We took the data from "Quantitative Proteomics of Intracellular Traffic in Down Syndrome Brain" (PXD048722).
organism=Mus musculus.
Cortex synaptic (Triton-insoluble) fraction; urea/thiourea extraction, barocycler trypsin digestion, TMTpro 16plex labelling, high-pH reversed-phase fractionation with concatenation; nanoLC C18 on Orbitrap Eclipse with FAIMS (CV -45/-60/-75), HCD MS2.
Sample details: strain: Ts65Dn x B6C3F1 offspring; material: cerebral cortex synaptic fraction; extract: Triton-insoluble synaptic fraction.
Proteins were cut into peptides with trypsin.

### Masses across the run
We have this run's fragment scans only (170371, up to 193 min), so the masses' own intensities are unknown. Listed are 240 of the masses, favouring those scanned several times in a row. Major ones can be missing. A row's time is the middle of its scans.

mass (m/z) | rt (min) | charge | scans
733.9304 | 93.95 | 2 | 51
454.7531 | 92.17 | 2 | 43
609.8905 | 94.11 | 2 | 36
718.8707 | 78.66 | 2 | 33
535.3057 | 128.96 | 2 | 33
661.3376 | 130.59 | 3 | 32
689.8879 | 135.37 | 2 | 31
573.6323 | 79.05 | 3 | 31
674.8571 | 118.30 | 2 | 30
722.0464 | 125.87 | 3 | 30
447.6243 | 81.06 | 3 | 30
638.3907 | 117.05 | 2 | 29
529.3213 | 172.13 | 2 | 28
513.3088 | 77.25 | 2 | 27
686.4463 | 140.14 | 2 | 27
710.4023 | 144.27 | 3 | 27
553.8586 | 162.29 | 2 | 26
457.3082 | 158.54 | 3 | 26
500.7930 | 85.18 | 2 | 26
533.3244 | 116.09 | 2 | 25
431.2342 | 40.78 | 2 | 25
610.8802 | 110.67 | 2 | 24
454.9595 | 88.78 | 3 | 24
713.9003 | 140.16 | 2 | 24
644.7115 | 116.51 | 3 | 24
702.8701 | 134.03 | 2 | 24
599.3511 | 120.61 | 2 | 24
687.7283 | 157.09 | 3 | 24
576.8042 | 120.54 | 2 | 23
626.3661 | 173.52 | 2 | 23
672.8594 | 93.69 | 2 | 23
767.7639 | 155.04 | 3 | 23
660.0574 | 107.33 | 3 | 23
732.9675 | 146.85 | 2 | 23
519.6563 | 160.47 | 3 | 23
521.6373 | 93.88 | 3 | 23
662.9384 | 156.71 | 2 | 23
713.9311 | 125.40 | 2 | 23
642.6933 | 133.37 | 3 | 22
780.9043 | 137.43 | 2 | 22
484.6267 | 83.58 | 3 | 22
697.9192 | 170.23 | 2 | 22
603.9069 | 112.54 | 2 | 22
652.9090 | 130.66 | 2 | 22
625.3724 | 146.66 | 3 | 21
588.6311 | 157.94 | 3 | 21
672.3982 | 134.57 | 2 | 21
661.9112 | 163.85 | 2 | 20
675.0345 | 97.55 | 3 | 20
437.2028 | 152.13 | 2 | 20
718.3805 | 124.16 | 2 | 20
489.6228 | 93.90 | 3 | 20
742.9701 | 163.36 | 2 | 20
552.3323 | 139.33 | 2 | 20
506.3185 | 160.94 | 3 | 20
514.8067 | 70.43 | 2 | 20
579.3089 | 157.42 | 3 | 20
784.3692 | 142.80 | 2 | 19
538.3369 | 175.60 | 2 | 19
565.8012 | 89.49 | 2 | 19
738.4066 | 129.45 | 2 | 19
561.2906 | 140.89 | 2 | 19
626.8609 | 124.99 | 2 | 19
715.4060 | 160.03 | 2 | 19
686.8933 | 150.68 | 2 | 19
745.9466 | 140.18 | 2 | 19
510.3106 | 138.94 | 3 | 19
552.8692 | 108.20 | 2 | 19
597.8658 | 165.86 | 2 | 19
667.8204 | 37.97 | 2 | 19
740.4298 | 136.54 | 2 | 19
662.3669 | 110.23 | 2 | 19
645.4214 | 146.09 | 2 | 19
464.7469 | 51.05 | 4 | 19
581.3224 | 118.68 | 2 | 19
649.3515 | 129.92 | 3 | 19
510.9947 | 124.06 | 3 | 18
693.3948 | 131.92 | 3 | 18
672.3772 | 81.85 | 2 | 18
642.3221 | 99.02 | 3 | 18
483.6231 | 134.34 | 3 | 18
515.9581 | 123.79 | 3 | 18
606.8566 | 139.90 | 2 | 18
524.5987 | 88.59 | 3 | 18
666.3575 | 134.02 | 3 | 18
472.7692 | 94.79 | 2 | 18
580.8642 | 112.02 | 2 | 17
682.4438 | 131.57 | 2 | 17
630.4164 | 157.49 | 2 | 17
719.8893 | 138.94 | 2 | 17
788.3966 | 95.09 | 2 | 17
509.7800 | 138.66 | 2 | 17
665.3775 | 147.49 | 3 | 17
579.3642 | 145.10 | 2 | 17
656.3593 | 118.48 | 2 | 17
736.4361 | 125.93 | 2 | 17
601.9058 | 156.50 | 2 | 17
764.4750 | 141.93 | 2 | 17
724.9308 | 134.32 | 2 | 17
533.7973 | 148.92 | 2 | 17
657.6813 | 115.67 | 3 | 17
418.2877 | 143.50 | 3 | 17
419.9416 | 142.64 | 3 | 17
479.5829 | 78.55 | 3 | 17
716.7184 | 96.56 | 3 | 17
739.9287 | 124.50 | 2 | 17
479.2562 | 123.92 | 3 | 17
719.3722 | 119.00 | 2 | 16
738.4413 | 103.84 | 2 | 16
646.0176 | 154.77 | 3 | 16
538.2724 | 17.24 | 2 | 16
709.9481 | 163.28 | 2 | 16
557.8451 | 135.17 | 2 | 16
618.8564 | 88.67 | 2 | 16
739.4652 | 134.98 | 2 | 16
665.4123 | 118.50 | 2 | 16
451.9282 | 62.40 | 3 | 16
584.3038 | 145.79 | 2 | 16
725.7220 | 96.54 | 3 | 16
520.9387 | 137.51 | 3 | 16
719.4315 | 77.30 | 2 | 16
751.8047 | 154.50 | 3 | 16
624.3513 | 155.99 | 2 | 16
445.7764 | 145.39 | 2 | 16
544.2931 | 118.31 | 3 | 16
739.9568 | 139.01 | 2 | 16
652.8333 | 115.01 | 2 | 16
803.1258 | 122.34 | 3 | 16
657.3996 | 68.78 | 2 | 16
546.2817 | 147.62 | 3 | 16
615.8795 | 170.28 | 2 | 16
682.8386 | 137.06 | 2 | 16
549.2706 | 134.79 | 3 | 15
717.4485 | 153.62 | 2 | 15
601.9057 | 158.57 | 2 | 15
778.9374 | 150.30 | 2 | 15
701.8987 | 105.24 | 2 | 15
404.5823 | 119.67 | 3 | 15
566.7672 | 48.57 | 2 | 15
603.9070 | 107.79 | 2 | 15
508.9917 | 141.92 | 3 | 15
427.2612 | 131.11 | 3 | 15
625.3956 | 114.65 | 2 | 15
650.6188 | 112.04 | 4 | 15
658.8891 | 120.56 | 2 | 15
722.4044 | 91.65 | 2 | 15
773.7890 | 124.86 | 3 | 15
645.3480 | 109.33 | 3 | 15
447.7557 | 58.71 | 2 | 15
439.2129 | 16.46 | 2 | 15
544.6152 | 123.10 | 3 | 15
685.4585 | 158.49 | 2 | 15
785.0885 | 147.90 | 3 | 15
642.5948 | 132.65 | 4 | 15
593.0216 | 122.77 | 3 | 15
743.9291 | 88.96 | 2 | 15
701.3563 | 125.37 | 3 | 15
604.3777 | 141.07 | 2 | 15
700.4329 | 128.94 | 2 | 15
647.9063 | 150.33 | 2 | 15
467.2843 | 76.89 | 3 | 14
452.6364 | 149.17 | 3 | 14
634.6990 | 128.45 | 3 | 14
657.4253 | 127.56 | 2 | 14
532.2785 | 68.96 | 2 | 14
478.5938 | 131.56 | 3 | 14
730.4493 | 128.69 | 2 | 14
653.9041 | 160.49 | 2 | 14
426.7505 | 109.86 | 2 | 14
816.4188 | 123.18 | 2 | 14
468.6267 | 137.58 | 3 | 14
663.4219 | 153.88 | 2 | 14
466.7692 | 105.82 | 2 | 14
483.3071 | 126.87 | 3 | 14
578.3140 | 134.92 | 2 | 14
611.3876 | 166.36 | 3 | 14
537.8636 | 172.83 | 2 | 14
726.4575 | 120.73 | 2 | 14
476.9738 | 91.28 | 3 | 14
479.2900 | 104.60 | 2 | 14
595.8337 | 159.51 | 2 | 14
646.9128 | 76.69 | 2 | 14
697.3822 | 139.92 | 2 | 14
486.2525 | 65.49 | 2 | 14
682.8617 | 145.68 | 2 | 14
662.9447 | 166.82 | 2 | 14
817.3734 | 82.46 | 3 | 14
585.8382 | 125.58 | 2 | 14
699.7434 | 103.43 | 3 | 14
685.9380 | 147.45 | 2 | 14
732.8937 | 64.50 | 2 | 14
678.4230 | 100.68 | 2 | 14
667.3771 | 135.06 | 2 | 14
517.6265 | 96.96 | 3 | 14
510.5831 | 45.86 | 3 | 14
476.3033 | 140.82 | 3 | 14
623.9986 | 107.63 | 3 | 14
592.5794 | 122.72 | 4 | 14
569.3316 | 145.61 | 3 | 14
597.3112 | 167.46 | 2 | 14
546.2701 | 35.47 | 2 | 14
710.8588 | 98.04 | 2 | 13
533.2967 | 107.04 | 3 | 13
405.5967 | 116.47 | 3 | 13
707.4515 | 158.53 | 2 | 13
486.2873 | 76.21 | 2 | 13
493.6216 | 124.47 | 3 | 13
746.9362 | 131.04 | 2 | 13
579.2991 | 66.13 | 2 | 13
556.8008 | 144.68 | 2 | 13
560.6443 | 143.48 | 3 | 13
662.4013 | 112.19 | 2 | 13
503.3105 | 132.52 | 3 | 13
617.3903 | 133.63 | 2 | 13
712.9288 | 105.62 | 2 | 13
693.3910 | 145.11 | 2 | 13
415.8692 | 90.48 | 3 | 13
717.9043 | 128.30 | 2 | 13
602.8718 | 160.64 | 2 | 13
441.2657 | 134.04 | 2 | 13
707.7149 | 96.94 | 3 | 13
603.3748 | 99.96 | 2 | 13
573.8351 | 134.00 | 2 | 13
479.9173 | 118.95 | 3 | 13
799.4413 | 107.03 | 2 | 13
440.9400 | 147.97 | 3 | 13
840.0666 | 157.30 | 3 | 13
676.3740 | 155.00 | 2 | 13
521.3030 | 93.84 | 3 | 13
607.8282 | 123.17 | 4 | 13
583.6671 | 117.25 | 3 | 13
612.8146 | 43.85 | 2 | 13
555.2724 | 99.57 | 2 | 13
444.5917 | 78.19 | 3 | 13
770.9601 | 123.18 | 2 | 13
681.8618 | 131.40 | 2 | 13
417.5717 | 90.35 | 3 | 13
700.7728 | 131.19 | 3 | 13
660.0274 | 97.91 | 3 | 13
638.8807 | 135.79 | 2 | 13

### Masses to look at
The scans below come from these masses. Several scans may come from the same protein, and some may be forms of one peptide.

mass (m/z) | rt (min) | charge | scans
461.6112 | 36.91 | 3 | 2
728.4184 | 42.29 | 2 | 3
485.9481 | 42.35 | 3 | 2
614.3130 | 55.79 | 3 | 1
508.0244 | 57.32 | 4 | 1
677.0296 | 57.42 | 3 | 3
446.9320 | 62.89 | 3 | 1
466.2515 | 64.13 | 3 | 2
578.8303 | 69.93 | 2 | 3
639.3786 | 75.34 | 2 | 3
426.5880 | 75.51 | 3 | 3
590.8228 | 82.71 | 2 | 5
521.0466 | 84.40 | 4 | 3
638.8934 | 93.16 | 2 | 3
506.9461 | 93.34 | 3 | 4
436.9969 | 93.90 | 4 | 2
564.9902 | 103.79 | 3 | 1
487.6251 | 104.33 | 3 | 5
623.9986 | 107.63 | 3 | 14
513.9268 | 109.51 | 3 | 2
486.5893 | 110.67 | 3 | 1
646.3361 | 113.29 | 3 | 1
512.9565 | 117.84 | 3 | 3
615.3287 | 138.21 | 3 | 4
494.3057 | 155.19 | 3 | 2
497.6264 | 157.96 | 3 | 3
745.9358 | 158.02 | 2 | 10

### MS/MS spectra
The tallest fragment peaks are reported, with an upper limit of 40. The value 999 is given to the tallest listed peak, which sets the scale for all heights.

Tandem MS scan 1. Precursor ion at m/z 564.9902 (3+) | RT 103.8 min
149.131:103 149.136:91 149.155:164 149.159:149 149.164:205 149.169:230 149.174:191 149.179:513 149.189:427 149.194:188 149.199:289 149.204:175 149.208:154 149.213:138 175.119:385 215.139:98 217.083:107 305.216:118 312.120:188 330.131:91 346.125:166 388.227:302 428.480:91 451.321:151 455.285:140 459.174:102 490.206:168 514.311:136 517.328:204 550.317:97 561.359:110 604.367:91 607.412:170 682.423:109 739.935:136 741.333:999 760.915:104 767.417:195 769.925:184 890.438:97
Matched peaks: 175.119 (y1); 305.216 (intact tag); 312.120 (b3-18); 330.131 (b3); 455.285 (y9(3+)); 459.174 (b4); 514.311 (y4-17); 517.328 (y6-17(2+)); 561.359 (y7(2+)); 682.423 (y9(2+)); 739.935 (y10(2+))
Possible peptides: {"[+42.0106]-ATDELASK[+304.2071]LSRR": "90%"}
Source protein: EF-hand domain-containing protein D2 (Efhd2, Q9D8Y0)

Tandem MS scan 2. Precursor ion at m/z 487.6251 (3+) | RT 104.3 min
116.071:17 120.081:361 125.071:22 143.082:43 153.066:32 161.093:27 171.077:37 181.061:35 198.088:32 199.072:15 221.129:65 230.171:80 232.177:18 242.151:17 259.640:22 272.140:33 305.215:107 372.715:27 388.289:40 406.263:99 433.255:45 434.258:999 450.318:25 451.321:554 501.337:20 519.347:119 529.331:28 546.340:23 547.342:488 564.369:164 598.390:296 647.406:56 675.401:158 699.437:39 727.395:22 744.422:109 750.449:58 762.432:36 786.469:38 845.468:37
Matched peaks: 120.081 (imm(F)); 242.151 (int(LQ)); 305.215 (intact tag); 406.263 (a1); 434.258 (b1); 451.321 (y1); 519.347 (a2); 529.331 (b2-18); 547.342 (b2); 598.390 (y2); 647.406 (a3); 675.401 (b3); 699.437 (y3); 744.422 (b4-18); 762.432 (b4); 786.469 (y4); 845.468 (b5-18)
Possible peptides: {"[+304.2071]-ELQSTFK[+304.2071]": "99%"}
Source protein: EF-hand domain-containing protein D2 (Efhd2, Q9D8Y0)

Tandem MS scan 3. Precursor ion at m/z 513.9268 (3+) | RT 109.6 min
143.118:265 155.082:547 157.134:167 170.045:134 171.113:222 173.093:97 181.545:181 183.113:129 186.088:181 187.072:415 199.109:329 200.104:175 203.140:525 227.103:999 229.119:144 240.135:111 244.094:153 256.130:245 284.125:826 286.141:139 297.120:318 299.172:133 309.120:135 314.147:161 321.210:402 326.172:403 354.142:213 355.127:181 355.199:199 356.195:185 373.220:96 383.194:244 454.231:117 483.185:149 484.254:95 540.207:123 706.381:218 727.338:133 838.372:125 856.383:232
Matched peaks: 143.118 (a2); 171.113 (b2); 203.140 (y2); 299.172 (b3); 356.195 (b4); 484.254 (b5); 727.338 (b8); 838.372 (b9-18); 856.383 (b9)
Possible peptides: {"VAQGQGEGEVGPEVAL": "90%"}
Source protein: NADH dehydrogenase [ubiquinone] 1 beta subcomplex subunit 7 (Ndufb7, Q9CR61)

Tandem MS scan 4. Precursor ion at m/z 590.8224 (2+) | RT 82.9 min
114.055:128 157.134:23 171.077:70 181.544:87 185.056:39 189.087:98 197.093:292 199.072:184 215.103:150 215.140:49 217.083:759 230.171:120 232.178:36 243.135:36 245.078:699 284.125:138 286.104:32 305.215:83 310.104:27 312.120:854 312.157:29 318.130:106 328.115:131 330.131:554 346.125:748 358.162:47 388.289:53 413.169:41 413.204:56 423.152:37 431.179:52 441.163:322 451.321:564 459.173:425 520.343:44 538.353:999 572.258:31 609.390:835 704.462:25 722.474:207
Matched peaks: 114.055 (b1); 189.087 (int(TD-28)); 197.093 (b2-18); 199.072 (int(TD-18)); 215.103 (b2); 215.140 (int(EL-28)); 217.083 (int(TD)); 243.135 (int(EL)); 245.078 (int(DE)); 305.215 (intact tag); 312.120 (b3-18); 328.115 (int(TDE-18)); 330.131 (b3); 346.125 (int(TDE)); 358.162 (int(DEL)); 431.179 (a4); 441.163 (b4-18); 451.321 (y1); 459.173 (b4); 520.343 (y2-18); 538.353 (y2); 572.258 (b5); 609.390 (y3); 704.462 (y4-18); 722.474 (y4)
Possible peptides: {"[+42.0106]-ATDELASK[+304.2071]": "99%"}
Source protein: EF-hand domain-containing protein D2 (Efhd2, Q9D8Y0)

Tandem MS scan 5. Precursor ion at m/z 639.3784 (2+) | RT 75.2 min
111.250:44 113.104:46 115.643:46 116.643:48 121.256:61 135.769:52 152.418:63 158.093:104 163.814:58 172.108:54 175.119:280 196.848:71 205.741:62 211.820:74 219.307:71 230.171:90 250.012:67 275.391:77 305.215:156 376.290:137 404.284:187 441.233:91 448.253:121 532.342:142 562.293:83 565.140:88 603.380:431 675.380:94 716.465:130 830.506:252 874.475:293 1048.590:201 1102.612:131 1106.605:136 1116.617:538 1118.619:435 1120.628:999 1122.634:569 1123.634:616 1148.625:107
Matched peaks: 158.093 (y1-17); 175.119 (y1); 305.215 (intact tag); 376.290 (a1); 404.284 (b1); 448.253 (y4); 532.342 (b2); 562.293 (y5); 603.380 (b3); 675.380 (y6); 716.465 (b4); 830.506 (b5); 874.475 (y8)
Possible peptides: {"[+304.2071]-VQAINVSSR": "99%"}
Source protein: EF-hand domain-containing protein D2 (Efhd2, Q9D8Y0)

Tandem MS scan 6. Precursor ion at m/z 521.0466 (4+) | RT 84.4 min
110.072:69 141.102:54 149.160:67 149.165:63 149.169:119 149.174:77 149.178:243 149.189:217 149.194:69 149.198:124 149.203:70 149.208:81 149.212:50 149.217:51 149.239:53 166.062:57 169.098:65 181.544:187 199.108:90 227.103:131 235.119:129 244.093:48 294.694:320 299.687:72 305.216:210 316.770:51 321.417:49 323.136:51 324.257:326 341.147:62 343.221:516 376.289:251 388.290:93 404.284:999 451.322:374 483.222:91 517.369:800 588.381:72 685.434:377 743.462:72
Matched peaks: 110.072 (imm(H)); 141.102 (int(PA-28)); 169.098 (int(PA)); 199.108 (int(PE-28)); 227.103 (int(PE)); 235.119 (int(PH)); 244.093 (int(EN)); 294.694 (y2(2+)); 305.216 (intact tag); 323.136 (int(PEN-18)); 341.147 (int(PEN)); 343.221 (y3(2+)); 376.289 (a1); 404.284 (b1); 451.322 (y1); 483.222 (int(PAAQD)); 517.369 (b2); 588.381 (y2); 685.434 (y3); 743.462 (b4)
Possible peptides: {"[+304.2071]-VIPENGPAAQDPHK[+304.2071]": "90%"}
Source protein: 2-oxoglutarate dehydrogenase complex component E1 (Ogdh, Q60597)

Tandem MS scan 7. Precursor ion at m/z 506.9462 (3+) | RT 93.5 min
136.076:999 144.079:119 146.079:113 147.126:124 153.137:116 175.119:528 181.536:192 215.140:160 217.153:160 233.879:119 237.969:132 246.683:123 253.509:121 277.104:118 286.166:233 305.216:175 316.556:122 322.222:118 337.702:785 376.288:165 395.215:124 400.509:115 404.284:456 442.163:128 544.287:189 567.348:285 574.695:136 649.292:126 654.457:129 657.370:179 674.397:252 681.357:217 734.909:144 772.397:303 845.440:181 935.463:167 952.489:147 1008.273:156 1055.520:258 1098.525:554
Matched peaks: 136.076 (imm(Y)); 175.119 (y1); 215.140 (int(LT)); 305.216 (intact tag); 337.702 (y5(2+)); 376.288 (a1); 395.215 (y6(2+)); 404.284 (b1); 442.163 (int(YYD)); 544.287 (y4-17); 567.348 (b2); 657.370 (y5-17); 674.397 (y5); 772.397 (y6-17); 845.440 (b4); 935.463 (y7-17); 952.489 (y7); 1098.525 (y8-17)
Possible peptides: {"[+304.2071]-VYYDLTRER": "99%"}
Source protein: 2-oxoglutarate dehydrogenase complex component E1 (Ogdh, Q60597)

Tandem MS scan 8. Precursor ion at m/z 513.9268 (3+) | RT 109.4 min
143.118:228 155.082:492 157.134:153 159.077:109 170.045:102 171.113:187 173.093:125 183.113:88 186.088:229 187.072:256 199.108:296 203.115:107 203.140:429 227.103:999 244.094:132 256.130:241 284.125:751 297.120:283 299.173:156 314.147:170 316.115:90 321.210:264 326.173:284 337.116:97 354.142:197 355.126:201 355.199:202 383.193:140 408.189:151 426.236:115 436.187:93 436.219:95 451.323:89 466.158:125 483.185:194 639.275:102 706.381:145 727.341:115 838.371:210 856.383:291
Same precursor as scan 3 and at about the same time. Recurring here: scan 3's b2, b3, b8, b9 and y2.
Matched peaks: 143.118 (a2); 171.113 (b2); 203.140 (y2); 299.173 (b3); 727.341 (b8); 838.371 (b9-18); 856.383 (b9)
Possible peptides: {"VAQGQGEGEVGPEVAL": "80%"}
Source protein: NADH dehydrogenase [ubiquinone] 1 beta subcomplex subunit 7 (Ndufb7, Q9CR61), if the peptide is right

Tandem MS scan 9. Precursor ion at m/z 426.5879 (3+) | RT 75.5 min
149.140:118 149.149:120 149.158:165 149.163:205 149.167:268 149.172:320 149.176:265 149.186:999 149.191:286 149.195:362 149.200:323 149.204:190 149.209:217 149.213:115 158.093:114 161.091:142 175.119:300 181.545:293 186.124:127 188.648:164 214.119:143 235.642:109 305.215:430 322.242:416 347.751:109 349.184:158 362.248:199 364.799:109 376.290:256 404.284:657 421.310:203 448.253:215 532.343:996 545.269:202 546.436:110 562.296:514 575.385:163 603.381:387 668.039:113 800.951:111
The same neutral mass as scan 5, in a different charge state and at about the same time. Shared peaks include that scan's b1, b2, b3, y1, y4 and y5.
Matched peaks: 158.093 (y1-17); 175.119 (y1); 305.215 (intact tag); 349.184 (y3); 376.290 (a1); 404.284 (b1); 448.253 (y4); 532.343 (b2); 545.269 (y5-17); 562.296 (y5); 575.385 (a3); 603.381 (b3)
Possible peptides: {"[+304.2071]-VQAINVSSR": "99%"}
Source protein: EF-hand domain-containing protein D2 (Efhd2, Q9D8Y0)

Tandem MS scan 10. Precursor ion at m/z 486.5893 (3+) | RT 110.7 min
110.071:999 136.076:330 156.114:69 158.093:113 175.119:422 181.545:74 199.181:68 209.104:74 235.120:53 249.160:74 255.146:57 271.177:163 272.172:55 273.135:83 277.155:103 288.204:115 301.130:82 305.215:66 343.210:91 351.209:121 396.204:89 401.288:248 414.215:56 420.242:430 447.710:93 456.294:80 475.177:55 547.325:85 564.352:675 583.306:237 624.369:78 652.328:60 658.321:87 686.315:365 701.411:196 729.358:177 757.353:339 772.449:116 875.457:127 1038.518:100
Matched peaks: 110.071 (imm(H)); 136.076 (imm(Y)); 158.093 (y1-17); 175.119 (y1); 209.104 (int(AH)); 249.160 (int(YL-28)); 271.177 (y2-17); 273.135 (int(HY-28)); 277.155 (int(YL)); 288.204 (y2); 301.130 (int(HY)); 305.215 (intact tag); 351.209 (y5(2+)); 401.288 (y3); 414.215 (int(HYL)); 420.242 (b1); 447.710 (b5(2+)); 475.177 (int(YCAH)); 547.325 (y4-17); 564.352 (y4); 583.306 (b2); 658.321 (a3); 686.315 (b3); 701.411 (y5); 729.358 (a4); 757.353 (b4); 772.449 (y6); 875.457 (y7); 1038.518 (y8)
Possible peptides: {"[+304.2071]-DYCAHYLIR": "99%"}
Source protein: NADH dehydrogenase [ubiquinone] 1 beta subcomplex subunit 7 (Ndufb7, Q9CR61)

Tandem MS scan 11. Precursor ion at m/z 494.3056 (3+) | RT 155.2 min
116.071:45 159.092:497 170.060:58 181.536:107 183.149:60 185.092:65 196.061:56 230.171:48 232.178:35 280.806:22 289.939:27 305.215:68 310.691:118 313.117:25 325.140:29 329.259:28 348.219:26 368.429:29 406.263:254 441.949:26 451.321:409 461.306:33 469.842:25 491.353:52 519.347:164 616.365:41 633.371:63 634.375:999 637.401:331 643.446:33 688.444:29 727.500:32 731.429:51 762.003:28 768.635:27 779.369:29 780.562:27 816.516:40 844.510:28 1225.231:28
Matched peaks: 159.092 (imm(W)); 305.215 (intact tag); 310.691 (y2-17(2+)); 406.263 (b1); 451.321 (y1); 491.353 (a2); 519.347 (b2); 616.365 (b3-18); 634.375 (b3); 637.401 (y2); 731.429 (b4); 816.516 (a5); 844.510 (b5)
Possible peptides: {"[+304.2071]-TLDPLWK[+304.2071]": "99%"}
Source protein: Serine/threonine-protein kinase MRCK beta (Cdc42bpb, Q7TT50)

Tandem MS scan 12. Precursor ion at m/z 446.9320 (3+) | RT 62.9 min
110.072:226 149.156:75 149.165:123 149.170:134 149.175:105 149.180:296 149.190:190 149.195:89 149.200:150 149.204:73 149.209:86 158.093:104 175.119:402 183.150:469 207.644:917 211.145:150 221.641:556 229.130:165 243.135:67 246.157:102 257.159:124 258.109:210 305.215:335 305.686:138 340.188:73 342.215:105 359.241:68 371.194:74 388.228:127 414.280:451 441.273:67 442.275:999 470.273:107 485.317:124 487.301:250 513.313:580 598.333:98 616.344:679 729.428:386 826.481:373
Matched peaks: 110.072 (imm(H)); 158.093 (y1-17); 175.119 (y1); 183.150 (int(PI-28)); 211.145 (int(PI)); 221.641 (b1(2+)); 229.130 (y2-17); 243.135 (int(IE)); 246.157 (y2); 257.159 (b2(2+)); 258.109 (int(EQ)); 305.215 (intact tag); 305.686 (b3(2+)); 340.188 (int(PIE)); 342.215 (y3-17); 359.241 (y3); 371.194 (int(IEQ)); 414.280 (a1); 442.275 (b1); 470.273 (y4-17); 485.317 (a2); 487.301 (y4); 513.313 (b2); 598.333 (y5-18); 616.344 (y5); 729.428 (y6); 826.481 (y7)
Possible peptides: {"[+304.2071]-HAPIEQLAR": "99%"}
Source protein: Protein numb homolog (Numb, Q9QZS3)

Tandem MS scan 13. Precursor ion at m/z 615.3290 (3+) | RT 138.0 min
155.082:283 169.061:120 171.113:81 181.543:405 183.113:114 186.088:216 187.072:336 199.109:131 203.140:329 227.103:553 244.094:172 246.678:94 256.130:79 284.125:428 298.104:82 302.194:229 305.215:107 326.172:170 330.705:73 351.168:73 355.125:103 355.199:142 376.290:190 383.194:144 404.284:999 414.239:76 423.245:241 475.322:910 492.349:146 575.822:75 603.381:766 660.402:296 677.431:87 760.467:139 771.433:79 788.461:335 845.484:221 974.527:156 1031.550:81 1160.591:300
Compared with scan 3, the neutral mass is about 304.21 Da heavier. Recurring here: that scan's y2. Moved by the same mass: scan 3's b2 to 475.322, b3 to 603.381, b4 to 660.402, b5 to 788.461, b8 to 1031.550.
Matched peaks: 155.082 (int(GP)); 169.061 (int(GE-18)); 171.113 (int(VA)); 186.088 (int(QG)); 187.072 (int(GE)); 199.109 (int(PE-28)); 203.140 (y2); 227.103 (int(PE)); 244.094 (int(GEG)); 284.125 (int(GPE)); 305.215 (intact tag); 326.172 (int(PEV)); 376.290 (a1); 383.194 (int(EVGP)); 404.284 (b1); 475.322 (b2); 603.381 (b3); 660.402 (b4); 760.467 (a5); 771.433 (b5-17); 788.461 (b5); 845.484 (b6); 974.527 (b7); 1031.550 (b8); 1160.591 (b9)
Possible peptides: {"[+304.2071]-VAQGQGEGEVGPEVAL": "99%"}
Source protein: NADH dehydrogenase [ubiquinone] 1 beta subcomplex subunit 7 (Ndufb7, Q9CR61)

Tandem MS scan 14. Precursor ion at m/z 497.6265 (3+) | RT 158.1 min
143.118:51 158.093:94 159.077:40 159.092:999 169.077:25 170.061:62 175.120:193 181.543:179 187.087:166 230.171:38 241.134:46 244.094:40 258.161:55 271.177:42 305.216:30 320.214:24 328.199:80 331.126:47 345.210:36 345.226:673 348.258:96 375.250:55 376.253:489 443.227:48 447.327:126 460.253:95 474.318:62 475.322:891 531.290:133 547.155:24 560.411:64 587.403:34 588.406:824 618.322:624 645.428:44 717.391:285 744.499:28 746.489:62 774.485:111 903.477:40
Matched peaks: 158.093 (y1-17); 159.077 (int(SA)); 159.092 (imm(W)); 175.120 (y1); 244.094 (int(ADG)); 271.177 (y2-17); 305.216 (intact tag); 328.199 (y3-17); 331.126 (int(SADG)); 345.226 (y3); 348.258 (a1); 376.253 (b1); 443.227 (y4-17); 447.327 (a2); 460.253 (y4); 475.322 (b2); 531.290 (y5); 560.411 (a3); 588.406 (b3); 618.322 (y6); 717.391 (y7); 746.489 (a4); 774.485 (b4); 903.477 (y8)
Possible peptides: {"[+304.2071]-AVLWVSADGLR": "99%"}
Source protein: Protein numb homolog (Numb, Q9QZS3)

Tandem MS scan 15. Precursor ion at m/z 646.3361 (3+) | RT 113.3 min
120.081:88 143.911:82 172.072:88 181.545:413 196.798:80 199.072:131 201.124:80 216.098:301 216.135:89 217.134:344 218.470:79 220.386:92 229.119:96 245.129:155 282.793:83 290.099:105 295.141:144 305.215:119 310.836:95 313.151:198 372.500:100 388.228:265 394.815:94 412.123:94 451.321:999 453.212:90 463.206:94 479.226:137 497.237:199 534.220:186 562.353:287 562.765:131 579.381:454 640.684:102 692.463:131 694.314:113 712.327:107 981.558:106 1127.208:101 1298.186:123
Matched peaks: 120.081 (imm(F)); 199.072 (b2-17); 201.124 (int(DL-28)); 216.098 (b2); 217.134 (int(PF-28)); 229.119 (int(DL)); 245.129 (int(PF)); 290.099 (int(SSD)); 295.141 (b3-18); 305.215 (intact tag); 313.151 (b3); 451.321 (y1); 479.226 (b5-18); 497.237 (b5); 534.220 (int(PFSSD)); 562.353 (y2-17); 579.381 (y2); 692.463 (y3); 694.314 (b7-18); 712.327 (b7); 981.558 (y6)
Possible peptides: {"TNPSPTNPFSSDLQK[+304.2071]": "99%"}
Source protein: Protein numb homolog (Numb, Q9QZS3)

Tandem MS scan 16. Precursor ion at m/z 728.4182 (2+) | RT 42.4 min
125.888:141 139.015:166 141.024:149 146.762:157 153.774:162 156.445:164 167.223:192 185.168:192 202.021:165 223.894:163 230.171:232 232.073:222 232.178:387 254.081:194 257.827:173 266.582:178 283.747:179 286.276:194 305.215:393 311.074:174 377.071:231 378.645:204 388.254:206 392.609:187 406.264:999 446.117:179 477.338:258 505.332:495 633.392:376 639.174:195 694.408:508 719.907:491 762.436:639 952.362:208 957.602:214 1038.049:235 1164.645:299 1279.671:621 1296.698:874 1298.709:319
Matched peaks: 305.215 (intact tag); 406.264 (b1); 477.338 (a2); 505.332 (b2); 633.392 (b3); 694.408 (y3); 719.907 (precursor-17(2+)); 762.436 (b4)
Possible peptides: {"[+304.2071]-TVQEK[+304.2071]EN": "90%"}
Source protein: Large ribosomal subunit protein uL2 (Rpl8, P62918)

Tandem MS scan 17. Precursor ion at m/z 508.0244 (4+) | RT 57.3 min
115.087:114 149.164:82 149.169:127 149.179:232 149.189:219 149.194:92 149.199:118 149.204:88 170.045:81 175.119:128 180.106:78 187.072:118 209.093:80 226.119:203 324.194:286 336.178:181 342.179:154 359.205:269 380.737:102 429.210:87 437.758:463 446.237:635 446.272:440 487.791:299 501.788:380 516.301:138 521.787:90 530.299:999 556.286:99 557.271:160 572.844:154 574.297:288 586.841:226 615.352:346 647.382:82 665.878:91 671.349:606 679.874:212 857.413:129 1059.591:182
Matched peaks: 175.119 (y1); 180.106 (y3(2+)); 187.072 (int(AD)); 226.119 (int(PQ)); 324.194 (b3(2+)); 336.178 (y6(2+)); 342.179 (y3-17); 359.205 (y3); 380.737 (b4(2+)); 429.210 (y8(2+)); 437.758 (b5(2+)); 446.237 (y4); 501.788 (b6(2+)); 521.787 (b7-17(2+)); 530.299 (b7(2+)); 556.286 (y5-18); 557.271 (y5-17); 574.297 (y5); 586.841 (b8(2+)); 615.352 (b9(2+)); 647.382 (b3); 671.349 (y6); 679.874 (b10(2+)); 857.413 (y8); 1059.591 (b7)
Possible peptides: {"[+304.2071]-RADLNQGIGEPQSPSR": "99%"}
Source protein: EF-hand domain-containing protein D2 (Efhd2, Q9D8Y0)

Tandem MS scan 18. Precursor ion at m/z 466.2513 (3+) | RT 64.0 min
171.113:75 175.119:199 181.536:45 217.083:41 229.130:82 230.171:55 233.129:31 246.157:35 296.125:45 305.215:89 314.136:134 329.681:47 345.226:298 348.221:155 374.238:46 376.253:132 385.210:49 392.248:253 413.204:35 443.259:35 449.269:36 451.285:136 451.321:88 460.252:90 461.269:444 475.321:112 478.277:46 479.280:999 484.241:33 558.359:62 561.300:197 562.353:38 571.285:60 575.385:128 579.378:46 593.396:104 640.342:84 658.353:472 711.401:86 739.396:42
Matched peaks: 171.113 (int(VA)); 175.119 (y1); 217.083 (int(TD)); 229.130 (y2-17); 246.157 (y2); 296.125 (int(PTD-18)); 305.215 (intact tag); 314.136 (int(PTD)); 329.681 (y6(2+)); 345.226 (y3); 392.248 (b1); 413.204 (int(PTDV)); 451.285 (a2); 460.252 (y4); 461.269 (b2-18); 479.280 (b2); 484.241 (int(PTDVA)); 561.300 (y5); 640.342 (y6-18); 658.353 (y6); 711.401 (a4); 739.396 (b4)
Possible peptides: {"[+304.2071]-SSPYPTDVAR": "99%"}
Source protein: 2-oxoglutarate dehydrogenase complex component E1 (Ogdh, Q60597)

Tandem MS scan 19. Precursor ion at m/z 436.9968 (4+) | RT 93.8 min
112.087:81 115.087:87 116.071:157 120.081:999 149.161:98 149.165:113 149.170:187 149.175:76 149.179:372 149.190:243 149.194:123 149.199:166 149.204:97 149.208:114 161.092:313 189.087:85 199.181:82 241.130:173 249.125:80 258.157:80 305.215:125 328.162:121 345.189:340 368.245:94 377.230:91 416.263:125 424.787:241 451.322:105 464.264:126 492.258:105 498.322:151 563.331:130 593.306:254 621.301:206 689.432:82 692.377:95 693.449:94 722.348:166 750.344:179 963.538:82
Matched peaks: 112.087 (imm(R-17)); 120.081 (imm(F)); 161.092 (a2); 189.087 (b2); 258.157 (int(TR)); 305.215 (intact tag); 328.162 (b3-17); 345.189 (b3); 368.245 (y3(2+)); 424.787 (y4(2+)); 451.322 (y1); 464.264 (a4); 492.258 (b4); 498.322 (y5(2+)); 593.306 (a5); 621.301 (b5); 722.348 (a6); 750.344 (b6)
Possible peptides: {"STRFEEFLQRK[+304.2071]": "99%"}
Source protein: 2-oxoglutarate dehydrogenase complex component E1 (Ogdh, Q60597)

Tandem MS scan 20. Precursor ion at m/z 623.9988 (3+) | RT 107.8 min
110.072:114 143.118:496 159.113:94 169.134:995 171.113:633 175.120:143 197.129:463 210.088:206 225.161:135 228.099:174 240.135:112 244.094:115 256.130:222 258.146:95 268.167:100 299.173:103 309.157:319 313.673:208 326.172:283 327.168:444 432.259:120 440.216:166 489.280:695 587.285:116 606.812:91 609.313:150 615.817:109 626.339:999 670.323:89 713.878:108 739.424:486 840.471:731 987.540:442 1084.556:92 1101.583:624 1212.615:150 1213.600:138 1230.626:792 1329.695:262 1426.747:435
Matched peaks: 110.072 (imm(H)); 143.118 (a2); 169.134 (int(VP-28)); 171.113 (b2); 175.120 (y1); 197.129 (int(VP)); 240.135 (b3-18); 244.094 (int(EN)); 258.146 (b3); 313.673 (y6(2+)); 326.172 (int(PVE)); 327.168 (b4-18); 432.259 (y4); 440.216 (int(PVEN)); 489.280 (y5); 587.285 (int(PVENF)); 606.812 (y11-18(2+)); 609.313 (y6-17); 615.817 (y11(2+)); 626.339 (y6); 713.878 (y13(2+)); 739.424 (y7); 840.471 (y8); 987.540 (y9); 1084.556 (y10-17); 1101.583 (y10); 1212.615 (y11-18); 1213.600 (y11-17); 1230.626 (y11); 1329.695 (y12); 1426.747 (y13)
Possible peptides: {"VASSVPVENFTIHGGLSR": "99%"}
Source protein: 2-oxoglutarate dehydrogenase complex component E1 (Ogdh, Q60597)

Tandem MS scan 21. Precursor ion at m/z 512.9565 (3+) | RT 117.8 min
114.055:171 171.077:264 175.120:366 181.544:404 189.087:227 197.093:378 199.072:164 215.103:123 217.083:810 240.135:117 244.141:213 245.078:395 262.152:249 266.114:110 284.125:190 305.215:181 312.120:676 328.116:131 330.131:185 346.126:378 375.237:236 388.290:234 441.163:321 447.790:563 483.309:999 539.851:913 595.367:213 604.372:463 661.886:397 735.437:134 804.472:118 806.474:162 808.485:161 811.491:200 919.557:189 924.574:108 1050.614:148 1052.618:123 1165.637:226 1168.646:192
Relative to scan 1, this peptide measures about 156.10 Da lighter. Shared peaks include scan 1's b3 and y1. Moved by the same mass, divided by the ion's charge: that scan's y7(2+) to 483.309 (y6(2+) here), y9(2+) to 604.372 (y8(2+) here), y10(2+) to 661.886 (y9(2+) here).
Matched peaks: 114.055 (b1); 175.120 (y1); 189.087 (int(TD-28)); 197.093 (b2-18); 199.072 (int(TD-18)); 215.103 (b2); 217.083 (int(TD)); 244.141 (y2-18); 245.078 (int(DE)); 262.152 (y2); 305.215 (intact tag); 312.120 (b3-18); 328.116 (int(TDE-18)); 330.131 (b3); 346.126 (int(TDE)); 375.237 (y3); 441.163 (b4-18); 447.790 (y5(2+)); 483.309 (y6(2+)); 539.851 (y7(2+)); 595.367 (y8-18(2+)); 604.372 (y8(2+)); 661.886 (y9(2+))
Possible peptides: {"[+42.0106]-ATDELASK[+304.2071]LSR": "99%"}
Source protein: EF-hand domain-containing protein D2 (Efhd2, Q9D8Y0)

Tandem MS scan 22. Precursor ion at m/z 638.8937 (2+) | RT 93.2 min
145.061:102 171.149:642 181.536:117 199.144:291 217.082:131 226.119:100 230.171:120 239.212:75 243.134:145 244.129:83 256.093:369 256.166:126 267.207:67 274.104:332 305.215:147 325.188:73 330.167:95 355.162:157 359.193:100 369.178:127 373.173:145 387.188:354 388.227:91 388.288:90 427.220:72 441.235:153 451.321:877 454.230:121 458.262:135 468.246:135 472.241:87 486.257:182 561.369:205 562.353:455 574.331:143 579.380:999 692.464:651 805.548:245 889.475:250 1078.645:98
Matched peaks: 145.061 (int(GS)); 171.149 (a2); 199.144 (b2); 217.082 (int(SE)); 226.119 (int(VGS-18)); 243.134 (int(EL)); 244.129 (int(VGS)); 256.093 (int(GSE-18)); 256.166 (b3); 274.104 (int(GSE)); 305.215 (intact tag); 325.188 (b4-18); 330.167 (int(SEL)); 373.173 (int(VGSE)); 387.188 (int(GSEL)); 451.321 (y1); 454.230 (b5-18); 472.241 (b5); 561.369 (y2-18); 562.353 (y2-17); 579.380 (y2); 692.464 (y3); 805.548 (y4); 1078.645 (y7)
Possible peptides: {"VVGSELIQK[+304.2071]": "99%"}
Source protein: 26S proteasome regulatory subunit 4 (Psmc1, P62192)

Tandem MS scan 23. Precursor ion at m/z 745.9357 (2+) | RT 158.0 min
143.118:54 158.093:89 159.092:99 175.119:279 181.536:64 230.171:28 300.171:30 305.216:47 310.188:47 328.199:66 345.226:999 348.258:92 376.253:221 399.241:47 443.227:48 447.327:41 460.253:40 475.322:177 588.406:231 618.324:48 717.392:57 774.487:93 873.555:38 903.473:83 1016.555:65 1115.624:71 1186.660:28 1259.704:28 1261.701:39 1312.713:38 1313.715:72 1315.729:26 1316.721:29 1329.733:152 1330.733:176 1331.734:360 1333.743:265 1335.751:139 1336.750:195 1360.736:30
The same neutral mass as scan 14, in a different charge state and at about the same time. The peaks in common include scan 14's b3, b4, y1, y3, y4, y6, y7 and y8.
Matched peaks: 158.093 (y1-17); 159.092 (imm(W)); 175.119 (y1); 300.171 (int(LW)); 305.216 (intact tag); 328.199 (y3-17); 345.226 (y3); 348.258 (a1); 376.253 (b1); 399.241 (int(VLW)); 443.227 (y4-17); 447.327 (a2); 460.253 (y4); 475.322 (b2); 588.406 (b3); 618.324 (y6); 717.392 (y7); 774.487 (b4); 873.555 (b5); 903.473 (y8); 1016.555 (y9); 1115.624 (y10)
Possible peptides: {"[+304.2071]-AVLWVSADGLR": "99%"}
Source protein: Protein numb homolog (Numb, Q9QZS3)

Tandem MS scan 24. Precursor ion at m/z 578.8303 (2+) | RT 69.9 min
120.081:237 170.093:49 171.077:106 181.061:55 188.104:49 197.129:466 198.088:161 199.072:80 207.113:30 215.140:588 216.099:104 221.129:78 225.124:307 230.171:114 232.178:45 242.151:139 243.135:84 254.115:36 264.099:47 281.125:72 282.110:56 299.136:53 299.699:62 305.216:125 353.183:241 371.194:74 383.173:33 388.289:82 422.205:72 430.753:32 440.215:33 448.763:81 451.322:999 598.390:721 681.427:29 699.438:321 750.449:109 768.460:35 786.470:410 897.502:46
Compared with scan 2, the neutral mass is about 304.21 Da lighter. The peaks in common include scan 2's y1, y2, y3 and y4. Shifted by that mass: scan 2's b2 to 243.135, b3 to 371.194.
Matched peaks: 120.081 (imm(F)); 188.104 (int(QS-28)); 198.088 (int(QS-18)); 215.140 (a2); 216.099 (int(QS)); 225.124 (b2-18); 242.151 (int(LQ)); 243.135 (b2); 305.216 (intact tag); 353.183 (b3-18); 371.194 (b3); 440.215 (b4-18); 448.763 (y5-18(2+)); 451.322 (y1); 598.390 (y2); 681.427 (y3-18); 699.438 (y3); 768.460 (y4-18); 786.470 (y4); 897.502 (y5-17)
Possible peptides: {"ELQSTFK[+304.2071]": "99%"}
Source protein: EF-hand domain-containing protein D2 (Efhd2, Q9D8Y0)

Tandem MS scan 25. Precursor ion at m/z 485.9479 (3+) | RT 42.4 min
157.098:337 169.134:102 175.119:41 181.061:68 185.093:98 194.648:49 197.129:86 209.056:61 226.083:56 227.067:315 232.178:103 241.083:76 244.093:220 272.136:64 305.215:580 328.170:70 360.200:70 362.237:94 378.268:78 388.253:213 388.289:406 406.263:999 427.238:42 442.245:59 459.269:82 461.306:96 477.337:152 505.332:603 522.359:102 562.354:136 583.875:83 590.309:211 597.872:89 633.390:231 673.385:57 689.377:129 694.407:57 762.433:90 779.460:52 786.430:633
Same neutral mass as scan 16, in a different charge state and at about the same time. Recurring here: scan 16's b1, b2, b3, b4 and y3.
Matched peaks: 244.093 (y2-18); 305.215 (intact tag); 378.268 (a1); 406.263 (b1); 477.337 (a2); 505.332 (b2); 597.872 (b5(2+)); 633.390 (b3); 694.407 (y3); 762.433 (b4)
Possible peptides: {"[+304.2071]-TVQEK[+304.2071]EN": "98%"}
Source protein: Large ribosomal subunit protein uL2 (Rpl8, P62918)

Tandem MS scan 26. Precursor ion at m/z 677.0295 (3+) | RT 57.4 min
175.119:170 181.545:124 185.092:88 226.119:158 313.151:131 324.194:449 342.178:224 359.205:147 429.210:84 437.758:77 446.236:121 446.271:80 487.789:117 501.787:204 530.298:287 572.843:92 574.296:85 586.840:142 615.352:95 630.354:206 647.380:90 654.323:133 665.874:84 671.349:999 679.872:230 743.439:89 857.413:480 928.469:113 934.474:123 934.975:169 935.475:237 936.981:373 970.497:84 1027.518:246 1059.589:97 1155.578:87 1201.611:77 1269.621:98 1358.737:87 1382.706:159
Same neutral mass as scan 17, in a different charge state and at about the same time. The peaks in common include that scan's b10(2+), y1, y3, y4, y5, y6, y8 and y8(2+).
Matched peaks: 175.119 (y1); 185.092 (int(SP)); 226.119 (int(PQ)); 313.151 (int(PQS)); 324.194 (b3(2+)); 342.178 (y3-17); 359.205 (y3); 429.210 (y8(2+)); 437.758 (b5(2+)); 446.236 (y4); 501.787 (b6(2+)); 530.298 (b7(2+)); 574.296 (y5); 586.840 (b8(2+)); 615.352 (b9(2+)); 630.354 (b3-17); 647.380 (b3); 654.323 (y6-17); 671.349 (y6); 679.872 (b10(2+)); 743.439 (b4-17); 857.413 (y8); 970.497 (y9); 1027.518 (y10); 1059.589 (b7); 1155.578 (y11); 1269.621 (y12); 1358.737 (b10); 1382.706 (y13)
Possible peptides: {"[+304.2071]-RADLNQGIGEPQSPSR": "99%"}
Source protein: EF-hand domain-containing protein D2 (Efhd2, Q9D8Y0)

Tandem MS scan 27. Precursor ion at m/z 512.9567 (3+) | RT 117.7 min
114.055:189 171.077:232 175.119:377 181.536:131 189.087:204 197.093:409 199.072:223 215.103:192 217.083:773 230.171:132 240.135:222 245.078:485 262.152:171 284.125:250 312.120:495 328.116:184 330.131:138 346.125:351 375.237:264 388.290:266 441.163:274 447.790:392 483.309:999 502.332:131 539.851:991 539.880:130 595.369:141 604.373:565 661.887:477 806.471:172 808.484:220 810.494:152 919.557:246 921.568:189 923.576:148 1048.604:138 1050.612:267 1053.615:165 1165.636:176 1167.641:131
The same precursor as scan 21 and at about the same time. The peaks in common include that scan's y1, y2, y3, y5(2+), y6(2+), y7(2+), y8(2+) and y9(2+).
Matched peaks: 114.055 (b1); 175.119 (y1); 189.087 (int(TD-28)); 197.093 (b2-18); 199.072 (int(TD-18)); 215.103 (b2); 217.083 (int(TD)); 245.078 (int(DE)); 262.152 (y2); 312.120 (b3-18); 328.116 (int(TDE-18)); 330.131 (b3); 346.125 (int(TDE)); 375.237 (y3); 441.163 (b4-18); 447.790 (y5(2+)); 483.309 (y6(2+)); 539.851 (y7(2+)); 595.369 (y8-18(2+)); 604.373 (y8(2+)); 661.887 (y9(2+))
Possible peptides: {"[+42.0106]-ATDELASK[+304.2071]LSR": "99%"}
Source protein: EF-hand domain-containing protein D2 (Efhd2, Q9D8Y0)

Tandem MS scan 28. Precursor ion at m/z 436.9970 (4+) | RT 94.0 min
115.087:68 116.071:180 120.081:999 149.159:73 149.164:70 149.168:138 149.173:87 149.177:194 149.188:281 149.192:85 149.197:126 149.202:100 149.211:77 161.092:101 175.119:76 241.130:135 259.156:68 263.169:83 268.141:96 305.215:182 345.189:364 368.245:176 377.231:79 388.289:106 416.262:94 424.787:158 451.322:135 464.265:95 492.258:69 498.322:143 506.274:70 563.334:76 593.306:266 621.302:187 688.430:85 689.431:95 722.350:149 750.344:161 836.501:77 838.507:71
Same precursor as scan 19 and at about the same time. The peaks in common include that scan's b3, b4, b5, b6, y1, y3(2+), y4(2+) and y5(2+).
Matched peaks: 120.081 (imm(F)); 161.092 (a2); 305.215 (intact tag); 345.189 (b3); 368.245 (y3(2+)); 424.787 (y4(2+)); 451.322 (y1); 464.265 (a4); 492.258 (b4); 498.322 (y5(2+)); 593.306 (a5); 621.302 (b5); 722.350 (a6); 750.344 (b6)
Possible peptides: {"STRFEEFLQRK[+304.2071]": "99%"}
Source protein: 2-oxoglutarate dehydrogenase complex component E1 (Ogdh, Q60597)

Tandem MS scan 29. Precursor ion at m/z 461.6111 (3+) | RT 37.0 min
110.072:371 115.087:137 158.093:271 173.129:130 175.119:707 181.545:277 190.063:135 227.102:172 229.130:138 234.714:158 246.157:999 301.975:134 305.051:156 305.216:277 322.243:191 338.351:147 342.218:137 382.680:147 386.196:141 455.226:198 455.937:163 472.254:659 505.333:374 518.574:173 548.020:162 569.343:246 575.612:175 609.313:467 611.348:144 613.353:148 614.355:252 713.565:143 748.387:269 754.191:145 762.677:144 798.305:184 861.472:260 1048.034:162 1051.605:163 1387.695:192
Matched peaks: 110.072 (imm(H)); 158.093 (y1-17); 175.119 (y1); 227.102 (int(PE)); 229.130 (y2-17); 246.157 (y2); 305.216 (intact tag); 455.226 (y4-17); 455.937 (precursor-17(3+)); 472.254 (y4); 505.333 (b2); 569.343 (b7(2+)); 609.313 (y5); 748.387 (y6-17); 861.472 (y7-17)
Possible peptides: {"[+304.2071]-SLLRHPEAR": "99%"}
Source protein: 2-oxoglutarate dehydrogenase complex component E1 (Ogdh, Q60597)

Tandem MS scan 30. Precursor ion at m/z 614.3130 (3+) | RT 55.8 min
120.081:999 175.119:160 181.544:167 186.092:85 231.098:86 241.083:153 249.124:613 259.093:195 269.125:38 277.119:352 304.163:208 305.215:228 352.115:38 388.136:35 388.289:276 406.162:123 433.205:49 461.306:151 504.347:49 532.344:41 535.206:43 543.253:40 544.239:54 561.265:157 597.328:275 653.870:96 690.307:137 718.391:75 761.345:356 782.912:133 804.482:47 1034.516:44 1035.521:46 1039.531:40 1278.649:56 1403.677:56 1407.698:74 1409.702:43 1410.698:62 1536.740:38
Matched peaks: 120.081 (imm(F)); 175.119 (y1); 231.098 (int(EE-28)); 241.083 (int(EE-18)); 249.124 (a2); 259.093 (int(EE)); 277.119 (b2); 304.163 (y2); 305.215 (intact tag); 388.136 (int(EEE)); 406.162 (b3); 433.205 (y3); 504.347 (int(K[+304.2071]A)); 535.206 (b4); 543.253 (y4-18); 544.239 (y4-17); 561.265 (y4); 597.328 (y7(2+)); 653.870 (y8(2+)); 690.307 (y5); 718.391 (y9(2+)); 761.345 (y6); 782.912 (y10(2+)); 804.482 (int(EEIK[+304.2071]))
Possible peptides: {"FEEEIK[+304.2071]AEQEER": "99%"}
Source protein: EF-hand domain-containing protein D2 (Efhd2, Q9D8Y0)

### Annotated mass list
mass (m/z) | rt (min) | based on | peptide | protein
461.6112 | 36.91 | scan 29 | [+304.2071]-SLLRHPEAR | Ogdh
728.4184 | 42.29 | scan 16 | [+304.2071]-TVQEK[+304.2071]EN | Rpl8
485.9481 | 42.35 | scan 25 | [+304.2071]-TVQEK[+304.2071]EN | Rpl8
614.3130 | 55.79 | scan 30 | FEEEIK[+304.2071]AEQEER | Efhd2
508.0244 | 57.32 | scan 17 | [+304.2071]-RADLNQGIGEPQSPSR | Efhd2
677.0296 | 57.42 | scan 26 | [+304.2071]-RADLNQGIGEPQSPSR | Efhd2
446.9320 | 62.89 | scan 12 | [+304.2071]-HAPIEQLAR | Numb
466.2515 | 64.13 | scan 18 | [+304.2071]-SSPYPTDVAR | Ogdh
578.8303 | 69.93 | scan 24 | ELQSTFK[+304.2071] | Efhd2
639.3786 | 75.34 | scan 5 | [+304.2071]-VQAINVSSR | Efhd2
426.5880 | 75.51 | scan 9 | [+304.2071]-VQAINVSSR | Efhd2
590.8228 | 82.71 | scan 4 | [+42.0106]-ATDELASK[+304.2071] | Efhd2
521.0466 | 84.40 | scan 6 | [+304.2071]-VIPENGPAAQDPHK[+304.2071] | Ogdh
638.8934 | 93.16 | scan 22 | VVGSELIQK[+304.2071] | Psmc1
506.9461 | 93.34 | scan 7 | [+304.2071]-VYYDLTRER | Ogdh
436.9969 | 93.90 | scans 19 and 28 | STRFEEFLQRK[+304.2071] | Ogdh
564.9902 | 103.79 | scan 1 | [+42.0106]-ATDELASK[+304.2071]LSRR | Efhd2
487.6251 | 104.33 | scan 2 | [+304.2071]-ELQSTFK[+304.2071] | Efhd2
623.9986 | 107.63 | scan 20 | VASSVPVENFTIHGGLSR | Ogdh
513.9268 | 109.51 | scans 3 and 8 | VAQGQGEGEVGPEVAL | Ndufb7
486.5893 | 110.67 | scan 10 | [+304.2071]-DYCAHYLIR | Ndufb7
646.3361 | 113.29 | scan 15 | TNPSPTNPFSSDLQK[+304.2071] | Numb
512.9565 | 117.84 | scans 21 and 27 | [+42.0106]-ATDELASK[+304.2071]LSR | Efhd2
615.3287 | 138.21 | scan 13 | [+304.2071]-VAQGQGEGEVGPEVAL | Ndufb7
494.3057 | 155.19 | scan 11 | [+304.2071]-TLDPLWK[+304.2071] | Cdc42bpb
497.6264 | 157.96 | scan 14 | [+304.2071]-AVLWVSADGLR | Numb
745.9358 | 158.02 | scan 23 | [+304.2071]-AVLWVSADGLR | Numb

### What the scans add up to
- Scans 1, 2, 4, 5, 9, 17, 21, 24, 26, 27 and 30: 7 peptides of EF-hand domain-containing protein D2 (Efhd2, Q9D8Y0). These scans cover residues 2-13, 62-77, 198-218 and 234-240 of its 240 residues.
- Scans 3, 10 and 13: 2 peptides of NADH dehydrogenase [ubiquinone] 1 beta subcomplex subunit 7 (Ndufb7, Q9CR61). These scans cover residues 57-65 and 122-137 of its 137 residues. Scan 8 may belong here too.
- Scans 6, 7, 18, 19, 20, 28 and 29: 6 peptides of 2-oxoglutarate dehydrogenase complex component E1 (Ogdh, Q60597). These scans cover residues 261-271, 457-466, 620-637, 861-869, 884-897 and 908-916 of its 1023 residues.
- Scans 12, 14, 15 and 23: 3 peptides of Protein numb homolog (Numb, Q9QZS3). These scans cover residues 86-96, 265-273 and 633-647 of its 653 residues.